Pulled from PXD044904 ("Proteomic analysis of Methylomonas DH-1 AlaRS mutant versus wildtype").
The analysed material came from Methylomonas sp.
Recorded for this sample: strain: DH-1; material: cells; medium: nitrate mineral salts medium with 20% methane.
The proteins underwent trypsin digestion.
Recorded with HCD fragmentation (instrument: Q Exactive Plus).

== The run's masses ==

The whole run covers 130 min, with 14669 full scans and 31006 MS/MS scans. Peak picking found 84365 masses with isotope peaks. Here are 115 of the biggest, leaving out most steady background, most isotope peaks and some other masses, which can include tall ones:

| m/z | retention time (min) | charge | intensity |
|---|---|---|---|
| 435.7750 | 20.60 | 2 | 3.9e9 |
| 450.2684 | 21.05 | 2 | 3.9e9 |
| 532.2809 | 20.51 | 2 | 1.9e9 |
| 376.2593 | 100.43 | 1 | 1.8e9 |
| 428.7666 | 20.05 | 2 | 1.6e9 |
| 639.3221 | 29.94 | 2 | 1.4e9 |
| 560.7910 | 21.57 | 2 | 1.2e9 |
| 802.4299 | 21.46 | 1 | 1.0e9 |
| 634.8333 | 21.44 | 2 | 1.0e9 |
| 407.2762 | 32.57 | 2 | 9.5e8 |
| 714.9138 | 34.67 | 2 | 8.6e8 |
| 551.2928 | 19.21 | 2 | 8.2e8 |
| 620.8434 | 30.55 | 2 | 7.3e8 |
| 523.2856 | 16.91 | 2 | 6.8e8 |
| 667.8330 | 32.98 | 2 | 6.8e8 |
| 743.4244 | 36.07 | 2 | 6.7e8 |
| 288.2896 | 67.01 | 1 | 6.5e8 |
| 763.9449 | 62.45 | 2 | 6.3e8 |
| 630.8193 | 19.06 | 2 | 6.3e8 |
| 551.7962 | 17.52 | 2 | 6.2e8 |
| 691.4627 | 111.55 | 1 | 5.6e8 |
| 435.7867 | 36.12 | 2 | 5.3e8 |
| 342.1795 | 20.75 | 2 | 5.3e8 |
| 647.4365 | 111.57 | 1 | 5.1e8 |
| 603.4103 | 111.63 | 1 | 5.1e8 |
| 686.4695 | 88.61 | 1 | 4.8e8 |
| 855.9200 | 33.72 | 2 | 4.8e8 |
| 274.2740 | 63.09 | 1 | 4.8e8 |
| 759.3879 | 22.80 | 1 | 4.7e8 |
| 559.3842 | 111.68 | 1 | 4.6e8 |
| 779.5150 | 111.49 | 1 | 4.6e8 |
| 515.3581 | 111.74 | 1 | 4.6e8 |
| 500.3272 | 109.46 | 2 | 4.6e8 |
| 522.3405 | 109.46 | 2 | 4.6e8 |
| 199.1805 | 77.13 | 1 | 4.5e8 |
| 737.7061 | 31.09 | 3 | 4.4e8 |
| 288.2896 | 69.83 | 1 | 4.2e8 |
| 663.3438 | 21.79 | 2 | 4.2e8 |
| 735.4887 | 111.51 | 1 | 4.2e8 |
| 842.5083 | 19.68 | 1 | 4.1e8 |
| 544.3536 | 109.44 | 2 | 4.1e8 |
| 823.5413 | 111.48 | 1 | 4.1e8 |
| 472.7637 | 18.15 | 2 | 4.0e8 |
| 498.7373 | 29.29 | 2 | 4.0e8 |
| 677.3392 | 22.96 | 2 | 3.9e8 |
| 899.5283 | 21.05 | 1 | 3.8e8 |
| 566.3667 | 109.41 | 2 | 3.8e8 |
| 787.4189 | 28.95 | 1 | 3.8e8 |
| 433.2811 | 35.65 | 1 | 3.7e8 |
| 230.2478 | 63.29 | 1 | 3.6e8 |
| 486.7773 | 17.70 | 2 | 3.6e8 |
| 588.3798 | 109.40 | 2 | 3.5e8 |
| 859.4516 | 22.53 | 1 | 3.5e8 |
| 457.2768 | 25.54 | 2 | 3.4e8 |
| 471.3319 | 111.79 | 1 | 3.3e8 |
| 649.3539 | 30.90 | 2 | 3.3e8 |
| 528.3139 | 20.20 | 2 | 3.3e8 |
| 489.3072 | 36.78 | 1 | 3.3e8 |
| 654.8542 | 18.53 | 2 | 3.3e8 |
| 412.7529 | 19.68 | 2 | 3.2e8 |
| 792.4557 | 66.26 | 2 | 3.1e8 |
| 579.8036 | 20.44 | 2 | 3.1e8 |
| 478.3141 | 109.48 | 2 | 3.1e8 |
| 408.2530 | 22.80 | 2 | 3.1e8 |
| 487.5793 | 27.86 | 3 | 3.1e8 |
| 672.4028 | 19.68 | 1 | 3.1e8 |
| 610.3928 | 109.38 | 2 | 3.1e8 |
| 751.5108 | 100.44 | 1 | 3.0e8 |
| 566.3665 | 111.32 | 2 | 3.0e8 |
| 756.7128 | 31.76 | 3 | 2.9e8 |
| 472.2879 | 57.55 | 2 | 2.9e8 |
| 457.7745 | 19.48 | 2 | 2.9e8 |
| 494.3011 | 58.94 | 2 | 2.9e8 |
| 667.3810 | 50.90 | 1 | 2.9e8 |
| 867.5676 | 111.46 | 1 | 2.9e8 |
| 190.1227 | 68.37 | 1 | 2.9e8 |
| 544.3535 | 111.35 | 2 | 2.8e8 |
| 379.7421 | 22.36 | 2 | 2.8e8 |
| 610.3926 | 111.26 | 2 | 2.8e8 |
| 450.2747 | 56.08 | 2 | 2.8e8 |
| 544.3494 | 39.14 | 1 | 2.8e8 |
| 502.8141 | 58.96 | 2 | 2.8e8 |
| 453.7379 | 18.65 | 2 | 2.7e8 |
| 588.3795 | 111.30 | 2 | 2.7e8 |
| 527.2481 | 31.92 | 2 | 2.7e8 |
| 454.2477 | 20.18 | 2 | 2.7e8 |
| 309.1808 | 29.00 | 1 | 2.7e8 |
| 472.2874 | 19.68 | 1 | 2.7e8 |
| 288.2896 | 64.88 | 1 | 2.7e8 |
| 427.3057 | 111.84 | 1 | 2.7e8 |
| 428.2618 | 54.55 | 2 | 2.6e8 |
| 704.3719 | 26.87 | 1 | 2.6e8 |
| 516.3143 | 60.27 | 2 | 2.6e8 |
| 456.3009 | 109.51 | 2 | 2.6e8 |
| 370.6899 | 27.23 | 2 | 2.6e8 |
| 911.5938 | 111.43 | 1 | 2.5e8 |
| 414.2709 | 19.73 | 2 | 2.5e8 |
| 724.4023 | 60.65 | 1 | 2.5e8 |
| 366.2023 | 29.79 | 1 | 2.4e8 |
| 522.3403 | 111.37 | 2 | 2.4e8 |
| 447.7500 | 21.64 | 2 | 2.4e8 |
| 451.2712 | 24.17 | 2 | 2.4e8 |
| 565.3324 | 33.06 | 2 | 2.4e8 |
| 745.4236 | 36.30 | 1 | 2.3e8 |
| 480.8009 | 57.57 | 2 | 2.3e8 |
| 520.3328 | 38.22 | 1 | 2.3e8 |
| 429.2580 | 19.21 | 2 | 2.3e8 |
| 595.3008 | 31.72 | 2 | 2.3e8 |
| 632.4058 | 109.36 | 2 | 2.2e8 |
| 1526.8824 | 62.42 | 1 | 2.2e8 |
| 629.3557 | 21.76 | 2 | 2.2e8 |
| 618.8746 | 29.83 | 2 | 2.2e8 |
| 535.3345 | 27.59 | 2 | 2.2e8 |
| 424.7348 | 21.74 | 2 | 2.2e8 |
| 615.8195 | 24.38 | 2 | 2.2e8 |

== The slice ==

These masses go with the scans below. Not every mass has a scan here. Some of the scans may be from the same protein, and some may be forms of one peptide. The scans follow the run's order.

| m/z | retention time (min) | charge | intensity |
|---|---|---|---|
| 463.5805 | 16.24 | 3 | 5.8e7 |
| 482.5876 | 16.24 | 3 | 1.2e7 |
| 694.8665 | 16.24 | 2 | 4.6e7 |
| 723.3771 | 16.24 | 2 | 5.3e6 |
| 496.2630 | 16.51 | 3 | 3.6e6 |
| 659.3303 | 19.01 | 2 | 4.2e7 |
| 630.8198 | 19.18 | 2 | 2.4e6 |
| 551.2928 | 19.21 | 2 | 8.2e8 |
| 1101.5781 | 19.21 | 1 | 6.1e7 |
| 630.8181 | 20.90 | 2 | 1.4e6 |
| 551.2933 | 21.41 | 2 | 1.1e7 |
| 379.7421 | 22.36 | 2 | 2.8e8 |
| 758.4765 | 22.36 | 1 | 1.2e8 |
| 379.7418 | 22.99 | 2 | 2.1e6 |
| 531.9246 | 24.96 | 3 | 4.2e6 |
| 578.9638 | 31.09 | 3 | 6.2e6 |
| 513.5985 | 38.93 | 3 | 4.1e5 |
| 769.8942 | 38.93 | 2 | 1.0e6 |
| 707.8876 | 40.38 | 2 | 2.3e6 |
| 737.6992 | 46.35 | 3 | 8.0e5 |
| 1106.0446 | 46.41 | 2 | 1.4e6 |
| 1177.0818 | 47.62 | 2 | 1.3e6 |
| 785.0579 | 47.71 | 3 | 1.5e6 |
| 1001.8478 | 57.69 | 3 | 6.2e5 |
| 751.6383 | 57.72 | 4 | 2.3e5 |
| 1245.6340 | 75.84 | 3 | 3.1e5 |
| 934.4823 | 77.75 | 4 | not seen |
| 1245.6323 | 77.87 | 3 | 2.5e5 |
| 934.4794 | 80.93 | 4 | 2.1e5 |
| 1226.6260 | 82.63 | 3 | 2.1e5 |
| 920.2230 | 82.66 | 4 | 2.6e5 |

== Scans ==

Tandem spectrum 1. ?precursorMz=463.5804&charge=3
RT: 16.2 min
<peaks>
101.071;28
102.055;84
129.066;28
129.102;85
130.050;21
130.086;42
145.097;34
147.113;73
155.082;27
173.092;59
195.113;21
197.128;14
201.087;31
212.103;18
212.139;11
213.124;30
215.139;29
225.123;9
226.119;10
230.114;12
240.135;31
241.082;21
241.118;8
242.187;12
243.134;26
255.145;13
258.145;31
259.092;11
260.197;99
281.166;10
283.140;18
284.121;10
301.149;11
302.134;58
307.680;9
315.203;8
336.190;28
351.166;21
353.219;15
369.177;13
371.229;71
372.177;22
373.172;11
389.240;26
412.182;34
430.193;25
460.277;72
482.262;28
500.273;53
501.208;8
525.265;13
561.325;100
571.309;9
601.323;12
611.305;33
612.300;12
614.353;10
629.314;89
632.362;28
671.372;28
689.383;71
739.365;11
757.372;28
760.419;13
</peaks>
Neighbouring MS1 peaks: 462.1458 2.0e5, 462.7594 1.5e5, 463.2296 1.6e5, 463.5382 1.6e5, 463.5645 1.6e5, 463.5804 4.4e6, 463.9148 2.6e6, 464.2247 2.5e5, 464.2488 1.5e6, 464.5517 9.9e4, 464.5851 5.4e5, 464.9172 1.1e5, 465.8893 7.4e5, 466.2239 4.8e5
Fragment annotation:
101.071 int(AG-CO)
102.055 immonium E
129.066 int(AG)
129.102 y1-H2O
130.086 y1-NH3
145.097 int(AT-CO)
147.113 y1
155.082 int(AT-H2O)
173.092 int(AT)
201.087 int(EA)
212.103 int(GAT-H2O)
215.139 int(EL-CO)
225.123 int(EL-H2O)
230.114 int(GAT)
240.135 b2-H2O
241.082 int(EE-H2O)
241.118 b2-NH3
242.187 y2-H2O
243.134 int(EL)
258.145 b2
259.092 int(EE)
260.197 y2
281.166 y5++
301.149 int(AGAT)
302.134 int(TAE)
307.680 y6-H2O++
336.190 y7-H2O++
353.219 b3-H2O
371.229 b3
372.177 int(ELE)
373.172 int(ATAE)
389.240 y3
460.277 y4
482.262 b4-H2O
500.273 b4
561.325 y5
601.323 a5
611.305 b5-H2O
614.353 y6-H2O
629.314 b5
632.362 y6
671.372 y7-H2O
689.383 y7
739.365 b7-H2O
757.372 b7
760.419 y8
Possible sequences:
  KELEEAGATAEIK [confident, 99%]
Source protein: Large ribosomal subunit protein bL12 (rplL, A0A177PJI9, Methylomonas koyamae)

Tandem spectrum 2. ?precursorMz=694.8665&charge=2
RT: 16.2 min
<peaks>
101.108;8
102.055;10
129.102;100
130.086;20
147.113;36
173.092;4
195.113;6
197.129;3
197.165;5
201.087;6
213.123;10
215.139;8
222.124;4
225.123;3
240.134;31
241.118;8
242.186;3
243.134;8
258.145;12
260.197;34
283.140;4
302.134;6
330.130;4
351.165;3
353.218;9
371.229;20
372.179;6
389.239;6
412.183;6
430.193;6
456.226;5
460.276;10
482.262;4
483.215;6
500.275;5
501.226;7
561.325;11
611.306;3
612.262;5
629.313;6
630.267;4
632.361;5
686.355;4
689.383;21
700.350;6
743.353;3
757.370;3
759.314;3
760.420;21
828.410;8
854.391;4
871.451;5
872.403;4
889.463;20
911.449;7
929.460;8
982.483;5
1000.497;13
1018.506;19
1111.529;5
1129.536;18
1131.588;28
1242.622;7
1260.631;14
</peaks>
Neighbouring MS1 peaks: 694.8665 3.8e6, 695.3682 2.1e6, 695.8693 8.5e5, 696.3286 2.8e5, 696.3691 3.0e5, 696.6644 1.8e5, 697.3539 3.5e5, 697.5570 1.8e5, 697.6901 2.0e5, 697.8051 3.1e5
The same neutral mass as scan 1, at another charge and at about the same time. The peaks in common include that scan's y1, y2, y3, y4, y5, y6, y7 and y8.
Fragment annotation:
101.108 a1
102.055 immonium E
129.102 y1-H2O
130.086 y1-NH3
147.113 y1
173.092 int(AT)
201.087 int(EA)
215.139 int(EL-CO)
225.123 int(EL-H2O)
240.134 b2-H2O
241.118 b2-NH3
242.186 y2-H2O
243.134 int(EL)
258.145 b2
260.197 y2
302.134 int(TAE)
330.130 int(EEA)
353.218 b3-H2O
371.229 b3
372.179 int(ELE)
389.239 y3
456.226 b9-H2O++
460.276 y4
482.262 b4-H2O
500.275 b4
561.325 y5
611.306 b5-H2O
629.313 b5
632.361 y6
686.355 precursor-NH3++
689.383 y7
700.350 b6
757.370 b7
760.420 y8
828.410 b8
871.451 y9-H2O
889.463 y9
911.449 b9-H2O
929.460 b9
982.483 b10-H2O
1000.497 b10
1018.506 y10
1111.529 b11-H2O
1129.536 b11
1131.588 y11
1242.622 b12
1260.631 y12
Possible sequences:
  KELEEAGATAEIK [confident, 99%]
Source protein: Large ribosomal subunit protein bL12 (rplL, A0A177PJI9, Methylomonas koyamae)

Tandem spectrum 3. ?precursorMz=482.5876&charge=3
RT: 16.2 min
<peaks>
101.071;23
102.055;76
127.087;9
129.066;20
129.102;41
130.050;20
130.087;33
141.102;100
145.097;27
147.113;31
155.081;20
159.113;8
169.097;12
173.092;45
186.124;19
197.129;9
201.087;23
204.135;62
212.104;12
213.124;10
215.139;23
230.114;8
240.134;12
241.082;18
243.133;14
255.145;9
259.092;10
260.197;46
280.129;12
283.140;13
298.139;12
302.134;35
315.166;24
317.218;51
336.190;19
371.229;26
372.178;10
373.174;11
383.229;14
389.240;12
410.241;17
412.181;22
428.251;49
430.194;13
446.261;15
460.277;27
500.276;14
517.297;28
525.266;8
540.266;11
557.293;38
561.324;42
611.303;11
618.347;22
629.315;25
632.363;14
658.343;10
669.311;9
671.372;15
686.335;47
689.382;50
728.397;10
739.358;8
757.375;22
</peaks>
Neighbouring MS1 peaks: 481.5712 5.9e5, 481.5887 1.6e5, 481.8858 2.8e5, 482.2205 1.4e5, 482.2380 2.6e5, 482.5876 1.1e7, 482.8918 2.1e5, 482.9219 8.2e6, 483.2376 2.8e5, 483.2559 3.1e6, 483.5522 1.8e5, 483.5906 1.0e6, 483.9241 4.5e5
Fragment annotation: none made
Possible sequences: unidentified

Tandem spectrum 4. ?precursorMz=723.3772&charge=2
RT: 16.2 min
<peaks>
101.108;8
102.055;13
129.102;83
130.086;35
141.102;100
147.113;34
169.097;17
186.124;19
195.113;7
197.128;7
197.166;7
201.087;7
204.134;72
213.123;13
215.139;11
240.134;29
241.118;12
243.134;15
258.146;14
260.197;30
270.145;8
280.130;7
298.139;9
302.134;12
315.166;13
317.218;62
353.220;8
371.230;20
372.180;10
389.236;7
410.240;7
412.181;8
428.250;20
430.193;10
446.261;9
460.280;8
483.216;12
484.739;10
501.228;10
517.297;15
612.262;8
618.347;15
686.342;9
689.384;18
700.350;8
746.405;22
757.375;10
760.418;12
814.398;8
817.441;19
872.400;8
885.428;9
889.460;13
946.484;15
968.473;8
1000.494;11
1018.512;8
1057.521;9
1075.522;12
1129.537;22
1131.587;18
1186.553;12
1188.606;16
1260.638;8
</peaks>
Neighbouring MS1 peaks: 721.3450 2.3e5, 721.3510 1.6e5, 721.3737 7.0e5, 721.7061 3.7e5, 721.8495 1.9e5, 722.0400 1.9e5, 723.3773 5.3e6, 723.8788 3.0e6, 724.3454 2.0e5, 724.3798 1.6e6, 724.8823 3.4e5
Compared with scan 1, this peptide measures about 57.02 Da heavier. Recurring here: that scan's y1, y2, y3, y4, y7 and y8. Shifted by that mass: scan 1's b2 to 315.166, b3 to 428.250, b5 to 686.342, b7 to 814.398.
Fragment annotation:
101.108 immonium K
102.055 immonium E
129.102 y1-H2O
130.086 y1-NH3
147.113 y1
186.124 b1
260.197 y2
298.139 b2-NH3
302.134 int(TAE)
315.166 b2
371.230 y3-H2O
372.180 int(ELE)
389.236 y3
410.240 b3-H2O
428.250 b3
460.280 y4
484.739 b9-H2O++
686.342 b5
689.384 y7
757.375 b6
760.418 y8
814.398 b7
885.428 b8
889.460 y9
968.473 b9-H2O
1000.494 y10-H2O
1018.512 y10
1057.521 b10
1131.587 y11
1186.553 b11
1260.638 y12
Possible sequences:
  [+57.0215]-KELEEAGATAEIK [likely, 65%]
  K[+57.0215]ELEEAGATAEIK [unlikely, 10%]
Too few site-determining ions to place the modification firmly.
Source protein: Large ribosomal subunit protein bL12 (rplL, A0A177PJI9, Methylomonas koyamae), if the peptide is right

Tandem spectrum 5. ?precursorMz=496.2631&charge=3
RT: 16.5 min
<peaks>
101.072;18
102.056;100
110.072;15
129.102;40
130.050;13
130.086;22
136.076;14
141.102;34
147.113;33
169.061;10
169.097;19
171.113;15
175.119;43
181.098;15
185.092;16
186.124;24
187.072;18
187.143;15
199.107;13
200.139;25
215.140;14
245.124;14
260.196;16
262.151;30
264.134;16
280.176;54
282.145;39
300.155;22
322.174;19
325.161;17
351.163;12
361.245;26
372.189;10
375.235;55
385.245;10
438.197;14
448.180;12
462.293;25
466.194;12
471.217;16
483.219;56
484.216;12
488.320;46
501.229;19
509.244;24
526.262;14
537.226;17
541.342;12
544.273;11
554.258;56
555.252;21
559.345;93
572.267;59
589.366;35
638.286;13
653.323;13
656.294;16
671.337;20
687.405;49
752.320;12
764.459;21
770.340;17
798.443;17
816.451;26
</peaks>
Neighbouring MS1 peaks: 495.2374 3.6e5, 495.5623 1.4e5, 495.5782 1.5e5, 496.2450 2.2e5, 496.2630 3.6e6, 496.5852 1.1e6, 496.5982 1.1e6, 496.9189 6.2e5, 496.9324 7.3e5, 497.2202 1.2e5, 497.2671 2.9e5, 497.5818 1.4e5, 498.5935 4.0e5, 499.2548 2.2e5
Fragment annotation:
102.056 immonium E
129.102 y1-H2O
130.086 y1-NH3
141.102 int(AP-CO)
147.113 y1
169.097 int(AP)
171.113 int(AV)
181.098 int(PT-H2O)
185.092 b3-NH3++
187.072 b1
187.143 int(TL-CO)
199.107 int(PT)
200.139 int(AK)
215.140 int(TL)
260.196 y2
280.176 y5++
282.145 int(AVE-H2O)
300.155 int(AVE)
361.245 y3
462.293 y4
483.219 b4-H2O
501.229 b4
544.273 a5
554.258 b5-H2O
559.345 y5
572.267 b5
653.323 b6-H2O
671.337 b6
687.405 y7
798.443 y8-H2O
816.451 y8
Possible sequences:
  [+57.0215]-EAKDAVEGAPTTLK [probable, 90%]
Source protein: Large ribosomal subunit protein bL12 (rplL, A0A177PJI9, Methylomonas koyamae)

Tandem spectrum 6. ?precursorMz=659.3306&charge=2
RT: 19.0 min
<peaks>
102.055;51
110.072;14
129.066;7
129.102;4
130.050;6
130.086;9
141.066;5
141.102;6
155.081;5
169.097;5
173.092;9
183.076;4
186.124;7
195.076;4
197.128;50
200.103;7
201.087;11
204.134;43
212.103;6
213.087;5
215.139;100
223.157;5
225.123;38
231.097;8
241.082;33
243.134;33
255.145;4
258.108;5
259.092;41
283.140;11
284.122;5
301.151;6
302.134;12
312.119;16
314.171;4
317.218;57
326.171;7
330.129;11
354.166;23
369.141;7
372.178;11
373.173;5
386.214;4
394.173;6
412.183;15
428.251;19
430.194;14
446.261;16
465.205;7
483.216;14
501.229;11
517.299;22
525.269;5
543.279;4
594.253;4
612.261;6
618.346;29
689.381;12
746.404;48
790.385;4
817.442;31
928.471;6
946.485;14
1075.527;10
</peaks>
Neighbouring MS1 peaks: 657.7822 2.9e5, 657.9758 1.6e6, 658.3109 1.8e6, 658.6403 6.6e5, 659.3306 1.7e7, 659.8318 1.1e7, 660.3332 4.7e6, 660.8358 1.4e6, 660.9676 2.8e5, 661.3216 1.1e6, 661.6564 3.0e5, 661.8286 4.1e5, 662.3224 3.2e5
Fragment annotation: none made
Possible sequences: no reliable match

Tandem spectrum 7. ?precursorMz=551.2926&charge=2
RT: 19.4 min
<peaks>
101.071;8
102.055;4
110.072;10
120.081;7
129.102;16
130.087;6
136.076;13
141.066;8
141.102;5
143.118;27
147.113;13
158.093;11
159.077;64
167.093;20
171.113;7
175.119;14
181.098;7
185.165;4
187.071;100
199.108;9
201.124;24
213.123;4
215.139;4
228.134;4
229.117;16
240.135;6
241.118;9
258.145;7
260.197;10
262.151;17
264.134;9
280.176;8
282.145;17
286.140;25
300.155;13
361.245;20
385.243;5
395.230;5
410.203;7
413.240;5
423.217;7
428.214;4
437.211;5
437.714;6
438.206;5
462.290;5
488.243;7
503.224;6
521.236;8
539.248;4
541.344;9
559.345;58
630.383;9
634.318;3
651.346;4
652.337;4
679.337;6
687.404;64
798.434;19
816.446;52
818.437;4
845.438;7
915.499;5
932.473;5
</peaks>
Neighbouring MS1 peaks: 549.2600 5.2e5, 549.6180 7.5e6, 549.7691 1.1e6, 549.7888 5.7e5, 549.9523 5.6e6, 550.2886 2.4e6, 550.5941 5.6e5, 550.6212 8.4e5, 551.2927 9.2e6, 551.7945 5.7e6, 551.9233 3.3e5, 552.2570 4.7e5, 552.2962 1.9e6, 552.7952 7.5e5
Compared with scan 5, the neutral mass is about 385.20 Da lighter. Recurring here: scan 5's y1, y2, y3, y4, y5, y5++, y7 and y8. Moved by the same mass: that scan's b5 to 187.071 (b2 here), b6 to 286.140 (b3 here).
Fragment annotation:
102.055 immonium E
129.102 y1-H2O
130.087 y1-NH3
143.118 int(AV-CO)
147.113 y1
159.077 a2
171.113 int(AV)
181.098 int(PT-H2O)
187.071 b2
199.108 int(PT)
201.124 int(VE-CO)
215.139 int(TL)
229.117 int(VE)
258.145 a3
260.197 y2
280.176 y5++
282.145 int(AVE-H2O)
286.140 b3
300.155 int(AVE)
361.245 y3
413.240 int(PTTL)
462.290 y4
559.345 y5
630.383 y6
687.404 y7
798.434 y8-H2O
816.446 y8
Possible sequences:
  DAVEGAPTTLK [confident, 99%]
Source protein: Large ribosomal subunit protein bL12 (rplL, A0A177PJI9, Methylomonas koyamae)

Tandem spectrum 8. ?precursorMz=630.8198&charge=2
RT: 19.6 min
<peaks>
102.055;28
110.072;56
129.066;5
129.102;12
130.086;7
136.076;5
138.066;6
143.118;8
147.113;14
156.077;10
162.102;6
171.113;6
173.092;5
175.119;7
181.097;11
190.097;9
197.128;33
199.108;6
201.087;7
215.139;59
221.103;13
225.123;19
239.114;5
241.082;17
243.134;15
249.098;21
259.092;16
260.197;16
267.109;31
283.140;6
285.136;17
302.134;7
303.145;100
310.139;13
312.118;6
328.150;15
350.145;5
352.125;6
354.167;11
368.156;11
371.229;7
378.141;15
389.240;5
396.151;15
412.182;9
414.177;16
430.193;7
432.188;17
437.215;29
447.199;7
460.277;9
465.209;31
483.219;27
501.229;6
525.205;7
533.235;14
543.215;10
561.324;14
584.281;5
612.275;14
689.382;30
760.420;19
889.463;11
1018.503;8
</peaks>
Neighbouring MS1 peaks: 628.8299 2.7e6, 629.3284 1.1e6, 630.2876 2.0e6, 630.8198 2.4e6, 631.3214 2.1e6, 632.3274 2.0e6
Against scan 2, the neutral mass is about 128.09 Da lighter. The peaks in common include scan 2's y2, y3, y4, y5, y7, y8, y9 and y10. Shifted by that mass: scan 2's b3 to 243.134 (b2 here).
Fragment annotation:
102.055 a1
129.102 y1-H2O
130.086 y1-NH3
147.113 y1
215.139 a2
225.123 b2-H2O
243.134 b2
260.197 y2
302.134 int(TAE)
354.167 b3-H2O
371.229 y3-H2O
389.240 y3
460.277 y4
561.324 y5
689.382 y7
760.420 y8
889.463 y9
1018.503 y10
Possible sequences:
  ELEEAGATAEIK [confident, 99%]
Source protein: Large ribosomal subunit protein bL12 (rplL, A0A177PJI9, Methylomonas koyamae)

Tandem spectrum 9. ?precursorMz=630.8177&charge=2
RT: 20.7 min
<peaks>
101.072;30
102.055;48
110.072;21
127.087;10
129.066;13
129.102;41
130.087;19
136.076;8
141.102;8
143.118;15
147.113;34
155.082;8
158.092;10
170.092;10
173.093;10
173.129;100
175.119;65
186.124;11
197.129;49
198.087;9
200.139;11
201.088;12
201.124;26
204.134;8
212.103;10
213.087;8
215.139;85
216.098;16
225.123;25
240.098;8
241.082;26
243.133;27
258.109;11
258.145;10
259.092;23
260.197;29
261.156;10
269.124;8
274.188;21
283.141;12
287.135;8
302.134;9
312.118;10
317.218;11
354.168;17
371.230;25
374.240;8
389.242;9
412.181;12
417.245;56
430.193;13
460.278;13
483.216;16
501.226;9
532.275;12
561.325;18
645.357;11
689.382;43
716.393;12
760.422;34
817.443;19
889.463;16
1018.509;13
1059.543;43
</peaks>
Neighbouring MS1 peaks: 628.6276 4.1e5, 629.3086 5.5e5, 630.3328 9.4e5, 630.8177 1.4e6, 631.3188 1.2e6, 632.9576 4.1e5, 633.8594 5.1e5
Same precursor as scan 8. The peaks in common include scan 8's y2, y3, y4, y5, y7, y8, y9 and y10.
Fragment annotation:
102.055 a1
129.102 y1-H2O
130.087 y1-NH3
147.113 y1
215.139 a2
225.123 b2-H2O
240.098 int(EAG-H2O)
243.133 b2
258.109 int(EAG)
260.197 y2
302.134 int(TAE)
354.168 b3-H2O
371.230 y3-H2O
389.242 y3
460.278 y4
561.325 y5
689.382 y7
760.422 y8
889.463 y9
1018.509 y10
Possible sequences:
  ELEEAGATAEIK [confident, 99%]
Source protein: Large ribosomal subunit protein bL12 (rplL, A0A177PJI9, Methylomonas koyamae)

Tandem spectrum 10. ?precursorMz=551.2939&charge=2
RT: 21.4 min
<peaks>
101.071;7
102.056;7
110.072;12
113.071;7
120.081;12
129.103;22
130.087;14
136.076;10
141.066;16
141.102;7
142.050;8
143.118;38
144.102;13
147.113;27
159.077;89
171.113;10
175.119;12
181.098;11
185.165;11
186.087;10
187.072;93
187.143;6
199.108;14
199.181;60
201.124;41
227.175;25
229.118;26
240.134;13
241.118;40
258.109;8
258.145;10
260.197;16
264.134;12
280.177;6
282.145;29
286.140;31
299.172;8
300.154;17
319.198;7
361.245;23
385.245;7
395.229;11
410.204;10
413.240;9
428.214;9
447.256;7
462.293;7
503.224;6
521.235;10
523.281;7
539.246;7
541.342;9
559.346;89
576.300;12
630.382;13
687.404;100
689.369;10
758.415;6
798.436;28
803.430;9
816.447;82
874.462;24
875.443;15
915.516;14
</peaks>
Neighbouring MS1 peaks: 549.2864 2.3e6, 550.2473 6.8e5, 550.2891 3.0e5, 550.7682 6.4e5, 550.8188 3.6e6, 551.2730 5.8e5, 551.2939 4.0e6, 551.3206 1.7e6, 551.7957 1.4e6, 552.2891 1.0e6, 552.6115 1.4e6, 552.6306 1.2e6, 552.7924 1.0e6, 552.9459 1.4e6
Same precursor as scan 7, but 2 min later. Recurring here: scan 7's y2, y3, y4, y5, y5++, y6, y7 and y8.
Fragment annotation:
102.056 immonium E
129.103 y1-H2O
130.087 y1-NH3
143.118 int(AV-CO)
147.113 y1
159.077 a2
171.113 int(AV)
181.098 int(PT-H2O)
187.072 b2
199.108 int(PT)
201.124 int(VE-CO)
229.118 int(VE)
258.109 int(EGA)
258.145 a3
260.197 y2
280.177 y5++
282.145 int(AVE-H2O)
286.140 b3
300.154 int(AVE)
361.245 y3
413.240 int(PTTL)
462.293 y4
559.346 y5
630.382 y6
687.404 y7
798.436 y8-H2O
816.447 y8
915.516 y9
Possible sequences:
  DAVEGAPTTLK [confident, 99%]
Source protein: Large ribosomal subunit protein bL12 (rplL, A0A177PJI9, Methylomonas koyamae)
Further peaks fit a co-eluting peptide: LLANIEQATK [z=2] - b2 227.175, y3 319.198, y4 447.256, y5 576.300, y7 803.430, y8 874.462

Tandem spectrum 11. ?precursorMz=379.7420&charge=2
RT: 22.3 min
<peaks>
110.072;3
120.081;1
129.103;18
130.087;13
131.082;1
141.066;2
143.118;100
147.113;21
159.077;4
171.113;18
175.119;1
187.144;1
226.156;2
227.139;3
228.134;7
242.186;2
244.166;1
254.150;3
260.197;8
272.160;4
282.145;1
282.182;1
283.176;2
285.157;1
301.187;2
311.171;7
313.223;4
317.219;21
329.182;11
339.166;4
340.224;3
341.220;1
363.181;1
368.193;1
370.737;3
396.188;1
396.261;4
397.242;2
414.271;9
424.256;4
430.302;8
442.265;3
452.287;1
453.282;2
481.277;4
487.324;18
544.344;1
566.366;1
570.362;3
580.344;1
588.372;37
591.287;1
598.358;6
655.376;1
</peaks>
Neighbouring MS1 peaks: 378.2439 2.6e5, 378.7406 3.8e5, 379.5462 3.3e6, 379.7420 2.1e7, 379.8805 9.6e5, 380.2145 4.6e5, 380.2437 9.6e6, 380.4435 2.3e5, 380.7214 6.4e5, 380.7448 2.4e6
Fragment annotation:
129.103 y1-H2O
130.087 y1-NH3
131.082 int(TG-CO)
141.066 int(TG-H2O)
143.118 a2
147.113 y1
159.077 int(TG)
171.113 b2
228.134 int(GLG)
242.186 y2-H2O
244.166 y5++
254.150 b3-H2O
260.197 y2
272.160 b3
301.187 a4
311.171 b4-H2O
317.219 y3
329.182 b4
341.220 int(GLGL)
370.737 precursor-H2O++
414.271 a5
424.256 b5-H2O
430.302 y4
442.265 b5
481.277 b6-H2O
487.324 y5
570.362 y6-H2O
588.372 y6
Possible sequences:
  GLTGLGLK [confident, 99%]
Source protein: Large ribosomal subunit protein bL12 (rplL, A0A177PJI9, Methylomonas koyamae)

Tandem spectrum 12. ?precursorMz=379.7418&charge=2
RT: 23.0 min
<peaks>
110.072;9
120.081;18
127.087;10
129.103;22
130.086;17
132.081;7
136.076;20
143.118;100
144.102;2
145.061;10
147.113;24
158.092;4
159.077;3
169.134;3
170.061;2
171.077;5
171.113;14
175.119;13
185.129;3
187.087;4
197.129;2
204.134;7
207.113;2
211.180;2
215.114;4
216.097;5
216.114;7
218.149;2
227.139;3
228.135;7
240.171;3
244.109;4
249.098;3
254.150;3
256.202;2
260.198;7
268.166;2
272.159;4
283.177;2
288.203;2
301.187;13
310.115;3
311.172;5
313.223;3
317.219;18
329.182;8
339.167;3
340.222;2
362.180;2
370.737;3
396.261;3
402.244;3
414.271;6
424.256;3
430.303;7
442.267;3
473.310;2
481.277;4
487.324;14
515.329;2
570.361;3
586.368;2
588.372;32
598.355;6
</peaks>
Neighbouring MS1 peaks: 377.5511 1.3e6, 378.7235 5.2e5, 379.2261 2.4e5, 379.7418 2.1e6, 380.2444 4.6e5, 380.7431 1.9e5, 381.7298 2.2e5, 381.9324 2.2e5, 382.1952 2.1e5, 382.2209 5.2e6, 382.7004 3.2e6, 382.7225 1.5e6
Same precursor as scan 11. Recurring here: scan 11's b4, b5, y1, y2, y3, y4, y5 and y6.
Fragment annotation:
129.103 y1-H2O
130.086 y1-NH3
143.118 a2
147.113 y1
159.077 int(TG)
171.113 b2
228.135 int(GLG)
254.150 b3-H2O
260.198 y2
272.159 b3
301.187 a4
311.172 b4-H2O
317.219 y3
329.182 b4
370.737 precursor-H2O++
414.271 a5
424.256 b5-H2O
430.303 y4
442.267 b5
481.277 b6-H2O
487.324 y5
570.361 y6-H2O
588.372 y6
Possible sequences:
  GLTGLGLK [confident, 99%]
Source protein: Large ribosomal subunit protein bL12 (rplL, A0A177PJI9, Methylomonas koyamae)

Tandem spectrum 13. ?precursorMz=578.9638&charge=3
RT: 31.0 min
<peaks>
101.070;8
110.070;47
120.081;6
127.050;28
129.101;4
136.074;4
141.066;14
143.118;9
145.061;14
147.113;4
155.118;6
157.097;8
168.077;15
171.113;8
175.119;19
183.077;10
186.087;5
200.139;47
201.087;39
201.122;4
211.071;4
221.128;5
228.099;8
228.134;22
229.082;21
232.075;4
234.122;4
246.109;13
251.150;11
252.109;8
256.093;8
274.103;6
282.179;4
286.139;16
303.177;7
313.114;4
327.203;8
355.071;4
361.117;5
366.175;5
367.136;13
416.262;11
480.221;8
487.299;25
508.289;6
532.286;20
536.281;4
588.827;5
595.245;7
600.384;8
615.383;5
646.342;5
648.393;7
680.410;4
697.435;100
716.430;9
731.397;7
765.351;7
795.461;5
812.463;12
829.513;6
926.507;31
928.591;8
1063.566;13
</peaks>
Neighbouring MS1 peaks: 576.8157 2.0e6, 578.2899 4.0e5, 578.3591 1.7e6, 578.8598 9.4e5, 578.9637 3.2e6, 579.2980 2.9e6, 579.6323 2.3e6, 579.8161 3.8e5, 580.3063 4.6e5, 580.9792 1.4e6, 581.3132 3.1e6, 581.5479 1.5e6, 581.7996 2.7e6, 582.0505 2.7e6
Fragment annotation: none made
Possible sequences: unassigned

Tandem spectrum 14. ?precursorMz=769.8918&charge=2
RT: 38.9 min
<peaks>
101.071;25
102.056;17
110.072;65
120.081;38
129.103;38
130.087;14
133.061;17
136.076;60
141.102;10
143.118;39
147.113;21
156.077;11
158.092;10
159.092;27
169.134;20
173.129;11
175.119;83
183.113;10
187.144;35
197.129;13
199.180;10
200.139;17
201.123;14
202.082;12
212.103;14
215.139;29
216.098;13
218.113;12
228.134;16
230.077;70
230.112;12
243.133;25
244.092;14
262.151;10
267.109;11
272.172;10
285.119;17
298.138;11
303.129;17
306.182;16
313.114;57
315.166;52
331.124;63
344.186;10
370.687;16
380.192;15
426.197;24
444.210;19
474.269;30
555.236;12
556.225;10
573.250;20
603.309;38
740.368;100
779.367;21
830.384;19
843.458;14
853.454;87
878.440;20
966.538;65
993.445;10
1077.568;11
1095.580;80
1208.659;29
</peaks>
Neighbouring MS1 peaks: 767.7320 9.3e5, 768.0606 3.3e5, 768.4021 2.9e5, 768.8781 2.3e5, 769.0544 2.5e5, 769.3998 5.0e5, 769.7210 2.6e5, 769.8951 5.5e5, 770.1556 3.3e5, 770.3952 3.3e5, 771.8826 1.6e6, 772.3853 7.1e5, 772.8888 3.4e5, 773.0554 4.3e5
Fragment annotation:
102.056 immonium E
110.072 immonium H
158.092 y1-NH3
175.119 y1
187.144 int(TL-CO)
197.129 int(TL-H2O)
202.082 a2
215.139 int(TL)
216.098 int(NT)
230.077 b2
243.133 int(LE)
267.109 int(HE)
303.129 a3
313.114 b3-H2O
331.124 b3
370.687 y6++
380.192 int(LHE)
426.197 b4-H2O
444.210 b4
474.269 y4
555.236 b5-H2O
556.225 b5-NH3
573.250 b5
603.309 y5
740.368 y6
853.454 y7
966.538 y8
1077.568 y9-H2O
1095.580 y9
1208.659 y10
Possible sequences:
  DNTLEILHELADR [confident, 99%]
Source protein: Poly-beta-1,6-N-acetyl-D-glucosamine synthase (EDE11_109123, A0ABY2CRY8, Methylomonas methanica)

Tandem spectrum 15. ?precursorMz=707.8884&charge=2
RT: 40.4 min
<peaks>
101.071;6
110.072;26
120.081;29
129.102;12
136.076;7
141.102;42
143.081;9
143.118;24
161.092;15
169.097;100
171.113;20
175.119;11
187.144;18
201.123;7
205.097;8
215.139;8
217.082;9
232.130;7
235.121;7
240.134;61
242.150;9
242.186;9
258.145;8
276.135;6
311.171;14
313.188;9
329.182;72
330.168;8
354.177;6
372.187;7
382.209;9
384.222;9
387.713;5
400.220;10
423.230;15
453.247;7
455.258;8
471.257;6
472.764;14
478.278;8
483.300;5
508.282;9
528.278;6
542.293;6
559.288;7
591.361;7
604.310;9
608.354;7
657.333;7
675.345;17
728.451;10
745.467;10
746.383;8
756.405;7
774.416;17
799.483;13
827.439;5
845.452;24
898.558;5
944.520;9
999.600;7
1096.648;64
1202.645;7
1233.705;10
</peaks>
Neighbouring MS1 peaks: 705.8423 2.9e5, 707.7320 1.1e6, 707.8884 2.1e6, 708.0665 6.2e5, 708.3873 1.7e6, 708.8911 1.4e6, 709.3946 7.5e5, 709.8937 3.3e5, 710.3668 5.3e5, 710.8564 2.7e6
Fragment annotation:
120.081 immonium F
143.081 y2-H2O
161.092 y2
205.097 b2
232.130 y3
240.134 int(AAP)
242.150 int(AAV)
258.145 int(VSA)
311.171 y4-H2O
313.188 int(AAAV)
329.182 y4
400.220 y5
471.257 y6
604.310 b7
657.333 b8-H2O
675.345 b8
756.405 b9-H2O
774.416 b9
827.439 b10-H2O
845.452 b10
944.520 b11
Possible sequences:
  FGVSAAAAVAVAAPAAA [confident, 99%]
Source protein: Large ribosomal subunit protein bL12 (rplL, A0A177PJI9, Methylomonas koyamae)

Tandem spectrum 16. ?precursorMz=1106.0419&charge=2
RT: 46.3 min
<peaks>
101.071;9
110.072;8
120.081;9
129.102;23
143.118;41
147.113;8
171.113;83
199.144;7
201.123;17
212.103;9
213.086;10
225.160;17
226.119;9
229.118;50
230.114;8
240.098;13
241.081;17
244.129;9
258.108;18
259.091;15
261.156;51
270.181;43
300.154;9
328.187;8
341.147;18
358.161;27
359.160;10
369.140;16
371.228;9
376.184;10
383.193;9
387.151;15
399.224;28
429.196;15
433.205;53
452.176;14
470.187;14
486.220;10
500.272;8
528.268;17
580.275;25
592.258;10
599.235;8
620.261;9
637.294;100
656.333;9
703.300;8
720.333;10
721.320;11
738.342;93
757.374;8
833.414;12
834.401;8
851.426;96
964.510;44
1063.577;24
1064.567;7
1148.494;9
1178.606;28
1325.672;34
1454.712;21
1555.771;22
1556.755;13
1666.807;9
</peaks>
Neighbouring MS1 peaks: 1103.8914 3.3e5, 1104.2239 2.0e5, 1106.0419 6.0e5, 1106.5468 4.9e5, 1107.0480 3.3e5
Fragment annotation:
101.071 immonium Q
120.081 immonium F
129.102 y1-H2O
143.118 a2
147.113 y1
171.113 b2
199.144 int(VV)
201.123 int(VE-CO)
212.103 int(QT-H2O)
229.118 int(VE)
230.114 int(QT)
240.098 int(EQ-H2O)
241.081 int(EE-H2O)
244.129 y2-NH3
258.108 int(EQ)
259.091 int(EE)
261.156 y2
270.181 b3
328.187 int(VVE)
358.161 int(VEE)
359.160 y3-NH3
369.140 int(EEQ-H2O)
371.228 a4
376.184 y3
387.151 int(EEQ)
399.224 b4
433.205 y4
486.220 int(VEEQ)
500.272 a5
528.268 b5
580.275 y5
620.261 y6-NH3
637.294 y6
720.333 y7-H2O
721.320 y7-NH3
738.342 y7
757.374 b7
833.414 y8-H2O
834.401 y8-NH3
851.426 y8
964.510 y9
1063.577 y10
1178.606 y11
1325.672 y12
1454.712 y13
1555.771 y14
1666.807 y15-NH3
Possible sequences:
  AVVEEQTEFDVILTGFGDNK [confident, 99%]
Source protein: Large ribosomal subunit protein bL12 (rplL, A0A177PJI9, Methylomonas koyamae)

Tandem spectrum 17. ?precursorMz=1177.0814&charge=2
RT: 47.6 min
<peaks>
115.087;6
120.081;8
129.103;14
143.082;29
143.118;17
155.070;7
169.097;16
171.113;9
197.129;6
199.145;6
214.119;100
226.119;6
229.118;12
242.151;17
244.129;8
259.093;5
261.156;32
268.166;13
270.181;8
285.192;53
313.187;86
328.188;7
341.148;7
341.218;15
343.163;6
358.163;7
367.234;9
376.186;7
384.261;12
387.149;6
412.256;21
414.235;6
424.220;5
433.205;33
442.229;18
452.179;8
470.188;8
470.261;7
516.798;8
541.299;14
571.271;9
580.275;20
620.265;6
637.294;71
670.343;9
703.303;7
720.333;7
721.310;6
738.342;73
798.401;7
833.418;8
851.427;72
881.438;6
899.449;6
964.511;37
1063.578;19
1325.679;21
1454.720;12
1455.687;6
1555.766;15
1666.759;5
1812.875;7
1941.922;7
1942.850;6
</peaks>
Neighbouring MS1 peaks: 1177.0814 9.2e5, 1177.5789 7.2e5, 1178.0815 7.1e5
Relative to scan 16, this peptide measures about 142.08 Da heavier. Shared peaks include scan 16's y6, y7, y8, y9, y10, y12, y13 and y14. Moved by the same mass: scan 16's b2 to 313.187 (b4 here), b3 to 412.256 (b5 here), b4 to 541.299 (b6 here), b5 to 670.343 (b7 here), b7 to 899.449 (b9 here).
Fragment annotation:
115.087 a2
120.081 immonium F
129.103 y1-H2O
143.082 b2
143.118 int(AV-CO)
171.113 int(AV)
199.145 int(VV)
214.119 b3
229.118 int(VE)
242.151 int(AAV)
244.129 y2-NH3
259.093 int(EE)
261.156 y2
270.181 int(AVV)
285.192 a4
313.187 b4
328.188 int(VVE)
341.218 int(AAVV)
358.163 int(VEE)
376.186 y3
384.261 a5
387.149 int(EEQ)
412.256 b5
433.205 y4
541.299 b6
580.275 y5
620.265 y6-NH3
637.294 y6
670.343 b7
720.333 y7-H2O
721.310 y7-NH3
738.342 y7
798.401 b8
833.418 y8-H2O
851.427 y8
881.438 b9-H2O
899.449 b9
964.511 y9
1063.578 y10
1325.679 y12
1454.720 y13
1555.766 y14
1812.875 y16
1941.922 y17
Possible sequences:
  AAAVVEEQTEFDVILTGFGDNK [confident, 99%]
Source protein: Large ribosomal subunit protein bL12 (rplL, A0A177PJI9, Methylomonas koyamae)

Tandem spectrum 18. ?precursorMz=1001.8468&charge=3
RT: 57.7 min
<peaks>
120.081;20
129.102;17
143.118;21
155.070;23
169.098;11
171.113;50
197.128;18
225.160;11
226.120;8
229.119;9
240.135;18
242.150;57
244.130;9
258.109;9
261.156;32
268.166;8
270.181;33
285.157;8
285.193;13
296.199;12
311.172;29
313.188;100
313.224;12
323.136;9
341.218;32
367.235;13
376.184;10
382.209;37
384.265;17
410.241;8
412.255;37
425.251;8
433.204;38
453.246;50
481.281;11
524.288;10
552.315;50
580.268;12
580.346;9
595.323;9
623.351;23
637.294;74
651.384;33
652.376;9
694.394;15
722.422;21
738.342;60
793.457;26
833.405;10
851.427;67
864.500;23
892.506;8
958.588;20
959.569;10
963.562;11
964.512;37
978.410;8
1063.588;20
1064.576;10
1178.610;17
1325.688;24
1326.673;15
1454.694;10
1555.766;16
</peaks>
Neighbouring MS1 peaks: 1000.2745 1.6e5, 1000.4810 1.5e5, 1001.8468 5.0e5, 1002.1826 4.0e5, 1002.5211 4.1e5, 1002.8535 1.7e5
Relative to scan 17, the neutral mass is about 650.37 Da heavier. The peaks in common include that scan's y5, y6, y7, y8, y9, y10, y12 and y14. Shifted by that mass: that scan's b2 to 793.457 (b10 here), b3 to 864.500 (b11 here), b4 to 963.562 (b12 here).
Fragment annotation:
120.081 immonium F
129.102 y1-H2O
143.118 a2
169.098 int(AP)
171.113 b2
229.119 int(VE)
240.135 int(AAP)
242.150 int(AVA)
244.130 y2-NH3
258.109 int(EQ)
261.156 y2
270.181 b3
285.157 int(AAAA)
311.172 int(AAPA)
313.188 int(AVAA)
313.224 a4
341.218 b4
376.184 y3
382.209 int(PAAAA)
412.255 b5
433.204 y4
453.246 int(PAAAAA)
580.268 y5
580.346 b7
637.294 y6
651.384 b8
722.422 b9
738.342 y7
793.457 b10
851.427 y8
864.500 b11
963.562 b12
964.512 y9
1063.588 y10
1178.610 y11
1325.688 y12
1555.766 y14
Possible sequences:
  VAVAAPAAAAAVVEEQTEFDVILTGFGDNK [confident, 99%]
Source protein: Large ribosomal subunit protein bL12 (rplL, A0A177PJI9, Methylomonas koyamae)

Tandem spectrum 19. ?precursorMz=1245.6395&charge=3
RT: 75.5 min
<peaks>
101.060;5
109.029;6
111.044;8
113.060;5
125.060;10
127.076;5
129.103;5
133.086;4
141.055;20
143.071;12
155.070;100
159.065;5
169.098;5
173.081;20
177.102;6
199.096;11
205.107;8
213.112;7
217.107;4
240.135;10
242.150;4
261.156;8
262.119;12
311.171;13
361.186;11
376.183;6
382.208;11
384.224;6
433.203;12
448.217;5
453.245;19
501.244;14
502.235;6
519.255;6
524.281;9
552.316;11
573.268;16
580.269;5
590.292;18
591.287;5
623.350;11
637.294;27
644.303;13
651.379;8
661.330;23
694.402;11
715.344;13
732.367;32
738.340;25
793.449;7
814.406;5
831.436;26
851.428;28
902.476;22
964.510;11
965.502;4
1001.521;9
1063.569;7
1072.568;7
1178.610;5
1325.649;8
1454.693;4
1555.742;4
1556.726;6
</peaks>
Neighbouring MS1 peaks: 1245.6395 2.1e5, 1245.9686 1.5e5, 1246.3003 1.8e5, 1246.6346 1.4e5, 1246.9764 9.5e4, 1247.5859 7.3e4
Against scan 18, the neutral mass is about 731.38 Da heavier. Recurring here: that scan's y5, y6, y7, y8, y9, y10, y11 and y14. Shifted by that mass: scan 18's b2 to 902.476 (b10 here).
Fragment annotation:
129.103 y1-H2O
169.098 int(AP)
177.102 a1
217.107 y4++
240.135 int(AAP)
242.150 int(AAV)
261.156 y2
262.119 b2
311.171 int(AAPA)
361.186 b3
376.183 y3
382.208 int(PAAAA)
433.203 y4
448.217 b4
453.245 int(PAAAAA)
501.244 b5-H2O
519.255 b5
580.269 y5
590.292 b6
637.294 y6
661.330 b7
732.367 b8
738.340 y7
831.436 b9
851.428 y8
902.476 b10
964.510 y9
1063.569 y10
1072.568 b12
1178.610 y11
1325.649 y12
1454.693 y13
1555.742 y14
Possible sequences:
  [+57.0215]-FGVSAAAAVAVAAPAAAAAVVEEQTEFDVILTGFGDNK [likely, 70%]
Source protein: Large ribosomal subunit protein bL12 (rplL, A0A177PJI9, Methylomonas koyamae), if the peptide is right

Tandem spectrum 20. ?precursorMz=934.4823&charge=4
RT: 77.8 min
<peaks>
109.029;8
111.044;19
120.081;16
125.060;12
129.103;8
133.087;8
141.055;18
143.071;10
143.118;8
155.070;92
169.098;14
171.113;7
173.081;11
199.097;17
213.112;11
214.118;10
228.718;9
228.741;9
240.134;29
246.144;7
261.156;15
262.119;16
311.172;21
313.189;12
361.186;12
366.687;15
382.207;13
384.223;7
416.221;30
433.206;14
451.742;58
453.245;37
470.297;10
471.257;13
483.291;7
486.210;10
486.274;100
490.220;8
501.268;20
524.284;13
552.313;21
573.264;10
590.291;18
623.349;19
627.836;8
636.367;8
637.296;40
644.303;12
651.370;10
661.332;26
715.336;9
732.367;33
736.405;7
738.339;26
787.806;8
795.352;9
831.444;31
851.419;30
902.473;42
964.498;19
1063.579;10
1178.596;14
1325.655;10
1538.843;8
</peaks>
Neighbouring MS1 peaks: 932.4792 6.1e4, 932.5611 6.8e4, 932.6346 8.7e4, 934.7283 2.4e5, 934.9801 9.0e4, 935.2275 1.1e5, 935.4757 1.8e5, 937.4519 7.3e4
Fragment annotation:
120.081 immonium F
129.103 y1-H2O
214.118 int(AAA)
240.134 int(AAP)
261.156 y2
262.119 b2
311.172 int(AAPA)
313.189 int(AAAV)
361.186 b3
382.207 int(PAAAA)
433.206 y4
453.245 int(PAAAAA)
590.291 b6
637.296 y6
661.332 b7
732.367 b8
738.339 y7
831.444 b9
851.419 y8
902.473 b10
964.498 y9
1063.579 y10
1178.596 y11
1325.655 y12
Possible sequences:
  [+57.0215]-FGVSAAAAVAVAAPAAAAAVVEEQTEFDVILTGFGDNK [unlikely, 35%]
Source protein: Large ribosomal subunit protein bL12 (rplL, A0A177PJI9, Methylomonas koyamae), if the peptide is right

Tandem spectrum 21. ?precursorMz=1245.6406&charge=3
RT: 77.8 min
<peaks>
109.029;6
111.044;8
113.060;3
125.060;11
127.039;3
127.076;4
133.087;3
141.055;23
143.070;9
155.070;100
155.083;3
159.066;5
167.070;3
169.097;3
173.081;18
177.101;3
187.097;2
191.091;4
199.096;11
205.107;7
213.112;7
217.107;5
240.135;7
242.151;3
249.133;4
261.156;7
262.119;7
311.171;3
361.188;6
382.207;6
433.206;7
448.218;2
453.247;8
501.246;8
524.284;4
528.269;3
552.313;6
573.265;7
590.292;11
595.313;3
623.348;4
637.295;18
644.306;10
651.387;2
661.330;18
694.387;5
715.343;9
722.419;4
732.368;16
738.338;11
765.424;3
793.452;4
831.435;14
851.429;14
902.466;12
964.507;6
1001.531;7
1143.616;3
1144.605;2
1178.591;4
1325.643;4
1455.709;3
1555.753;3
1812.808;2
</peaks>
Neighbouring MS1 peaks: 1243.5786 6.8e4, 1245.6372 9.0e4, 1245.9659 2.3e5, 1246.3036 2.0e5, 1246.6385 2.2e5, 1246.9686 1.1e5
Fragment annotation:
177.101 a1
217.107 y4++
240.135 int(AAP)
242.151 int(AAV)
261.156 y2
262.119 b2
311.171 int(AAPA)
361.188 b3
382.207 int(PAAAA)
433.206 y4
448.218 b4
453.247 int(PAAAAA)
501.246 b5-H2O
590.292 b6
637.295 y6
661.330 b7
732.368 b8
738.338 y7
831.435 b9
851.429 y8
902.466 b10
964.507 y9
1001.531 b11
1143.616 b13
1178.591 y11
1555.753 y14
Possible sequences:
  [+57.0215]-FGVSAAAAVAVAAPAAAAAVVEEQTEFDVILTGFGDNK [possible, 40%]
Source protein: Large ribosomal subunit protein bL12 (rplL, A0A177PJI9, Methylomonas koyamae), if the peptide is right

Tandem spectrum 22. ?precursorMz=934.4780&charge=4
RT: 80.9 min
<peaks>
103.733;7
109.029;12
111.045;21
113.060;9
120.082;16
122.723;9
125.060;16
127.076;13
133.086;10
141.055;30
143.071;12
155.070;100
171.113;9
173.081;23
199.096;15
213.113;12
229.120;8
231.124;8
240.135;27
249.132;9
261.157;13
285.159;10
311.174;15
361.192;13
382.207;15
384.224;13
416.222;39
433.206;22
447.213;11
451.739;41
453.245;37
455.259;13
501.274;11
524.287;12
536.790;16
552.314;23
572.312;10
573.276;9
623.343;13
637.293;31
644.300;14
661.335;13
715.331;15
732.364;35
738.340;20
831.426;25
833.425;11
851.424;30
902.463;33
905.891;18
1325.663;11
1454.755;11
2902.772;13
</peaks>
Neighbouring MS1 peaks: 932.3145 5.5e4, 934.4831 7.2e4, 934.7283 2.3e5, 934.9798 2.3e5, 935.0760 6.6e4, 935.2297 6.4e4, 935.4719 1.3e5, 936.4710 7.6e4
Fragment annotation: none made
Possible sequences: unidentified

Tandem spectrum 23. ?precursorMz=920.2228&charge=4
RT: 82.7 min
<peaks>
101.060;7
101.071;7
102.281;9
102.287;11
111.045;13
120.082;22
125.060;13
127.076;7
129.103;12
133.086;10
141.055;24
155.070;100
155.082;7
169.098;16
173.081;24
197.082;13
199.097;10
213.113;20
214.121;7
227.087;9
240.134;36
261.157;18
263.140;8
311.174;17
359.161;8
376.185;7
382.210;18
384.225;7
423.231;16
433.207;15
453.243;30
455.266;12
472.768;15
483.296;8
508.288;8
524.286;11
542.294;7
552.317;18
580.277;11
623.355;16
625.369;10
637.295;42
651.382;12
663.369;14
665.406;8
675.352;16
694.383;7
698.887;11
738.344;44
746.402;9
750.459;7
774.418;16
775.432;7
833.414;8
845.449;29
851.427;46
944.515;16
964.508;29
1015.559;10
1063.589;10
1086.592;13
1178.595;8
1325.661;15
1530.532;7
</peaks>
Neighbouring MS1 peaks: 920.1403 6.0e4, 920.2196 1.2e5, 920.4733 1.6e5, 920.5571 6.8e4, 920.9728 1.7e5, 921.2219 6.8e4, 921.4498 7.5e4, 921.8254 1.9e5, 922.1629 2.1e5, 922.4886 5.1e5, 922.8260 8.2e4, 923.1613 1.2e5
Compared with scan 18, this peptide measures about 674.34 Da heavier. Shared peaks include scan 18's y5, y6, y7, y8, y9, y10, y11 and y12. Shifted by that mass: that scan's b2 to 845.449 (b10 here), b3 to 944.515 (b11 here), b4 to 1015.559 (b12 here), b5 to 1086.592 (b13 here).
Fragment annotation:
101.071 immonium Q
120.082 immonium F
129.103 y1-H2O
214.121 int(AAA)
240.134 int(AAP)
261.157 y2
311.174 int(AAPA)
359.161 y3-NH3
376.185 y3
382.210 int(PAAAA)
433.207 y4
453.243 int(PAAAAA)
580.277 y5
637.295 y6
675.352 b8
738.344 y7
774.418 b9
833.414 y8-H2O
845.449 b10
851.427 y8
944.515 b11
964.508 y9
1015.559 b12
1063.589 y10
1086.592 b13
1178.595 y11
1325.661 y12
Possible sequences:
  FGVSAAAAVAVAAPAAAAAVVEEQTEFDVILTGFGDNK [probable, 90%]
Source protein: Large ribosomal subunit protein bL12 (rplL, A0A177PJI9, Methylomonas koyamae)

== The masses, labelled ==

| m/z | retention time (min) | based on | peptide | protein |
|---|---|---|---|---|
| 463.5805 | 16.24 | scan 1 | KELEEAGATAEIK | rplL |
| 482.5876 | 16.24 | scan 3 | unknown | - |
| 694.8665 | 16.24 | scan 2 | KELEEAGATAEIK | rplL |
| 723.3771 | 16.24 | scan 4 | [+57.0215]-KELEEAGATAEIK (uncertain) | rplL, if the peptide is right |
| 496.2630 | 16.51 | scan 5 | [+57.0215]-EAKDAVEGAPTTLK | rplL |
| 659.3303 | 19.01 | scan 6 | unknown | - |
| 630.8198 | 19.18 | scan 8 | ELEEAGATAEIK | rplL |
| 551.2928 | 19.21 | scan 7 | DAVEGAPTTLK | rplL |
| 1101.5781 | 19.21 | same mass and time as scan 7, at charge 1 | DAVEGAPTTLK | rplL |
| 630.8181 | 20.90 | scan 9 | ELEEAGATAEIK | rplL |
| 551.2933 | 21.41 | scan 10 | DAVEGAPTTLK | rplL |
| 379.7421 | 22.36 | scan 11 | GLTGLGLK | rplL |
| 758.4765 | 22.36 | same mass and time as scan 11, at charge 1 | GLTGLGLK | rplL |
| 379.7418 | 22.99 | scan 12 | GLTGLGLK | rplL |
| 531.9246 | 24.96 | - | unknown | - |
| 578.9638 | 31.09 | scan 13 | unknown | - |
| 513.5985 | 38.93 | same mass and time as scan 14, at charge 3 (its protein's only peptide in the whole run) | DNTLEILHELADR | Poly-beta-1,6-N-acetyl-D-glucosamine synthase (A0ABY2CRY8) (rests on one peptide) |
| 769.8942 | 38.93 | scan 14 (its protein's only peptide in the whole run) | DNTLEILHELADR | Poly-beta-1,6-N-acetyl-D-glucosamine synthase (A0ABY2CRY8) (rests on one peptide) |
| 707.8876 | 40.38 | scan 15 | FGVSAAAAVAVAAPAAA | rplL |
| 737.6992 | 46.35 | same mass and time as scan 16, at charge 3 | AVVEEQTEFDVILTGFGDNK | rplL |
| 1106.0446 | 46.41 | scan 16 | AVVEEQTEFDVILTGFGDNK | rplL |
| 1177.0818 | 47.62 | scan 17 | AAAVVEEQTEFDVILTGFGDNK | rplL |
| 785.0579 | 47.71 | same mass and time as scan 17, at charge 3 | AAAVVEEQTEFDVILTGFGDNK | rplL |
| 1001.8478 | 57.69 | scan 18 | VAVAAPAAAAAVVEEQTEFDVILTGFGDNK | rplL |
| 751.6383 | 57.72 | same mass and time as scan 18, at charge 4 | VAVAAPAAAAAVVEEQTEFDVILTGFGDNK | rplL |
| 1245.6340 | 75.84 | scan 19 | [+57.0215]-FGVSAAAAVAVAAPAAAAAVVEEQTEFDVILTGFGDNK (uncertain) | rplL, if the peptide is right |
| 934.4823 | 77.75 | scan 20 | [+57.0215]-FGVSAAAAVAVAAPAAAAAVVEEQTEFDVILTGFGDNK (only a guess) | rplL, if the peptide is right |
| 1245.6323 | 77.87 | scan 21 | [+57.0215]-FGVSAAAAVAVAAPAAAAAVVEEQTEFDVILTGFGDNK (only a guess) | rplL, if the peptide is right |
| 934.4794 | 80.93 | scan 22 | unknown | - |
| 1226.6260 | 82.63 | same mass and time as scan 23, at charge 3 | FGVSAAAAVAVAAPAAAAAVVEEQTEFDVILTGFGDNK | rplL |
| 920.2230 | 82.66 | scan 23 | FGVSAAAAVAVAAPAAAAAVVEEQTEFDVILTGFGDNK | rplL |

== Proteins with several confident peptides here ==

- Scans 1, 2, 5, 7, 8, 9, 10, 11, 12, 15, 16, 17, 18 and 23: 10 peptides of Large ribosomal subunit protein bL12 (rplL, A0A177PJI9, Methylomonas koyamae). These scans cover residues 31-68, 77-98 and 111-123 of its 123 residues. Scans 4, 19, 20 and 21 may belong here too.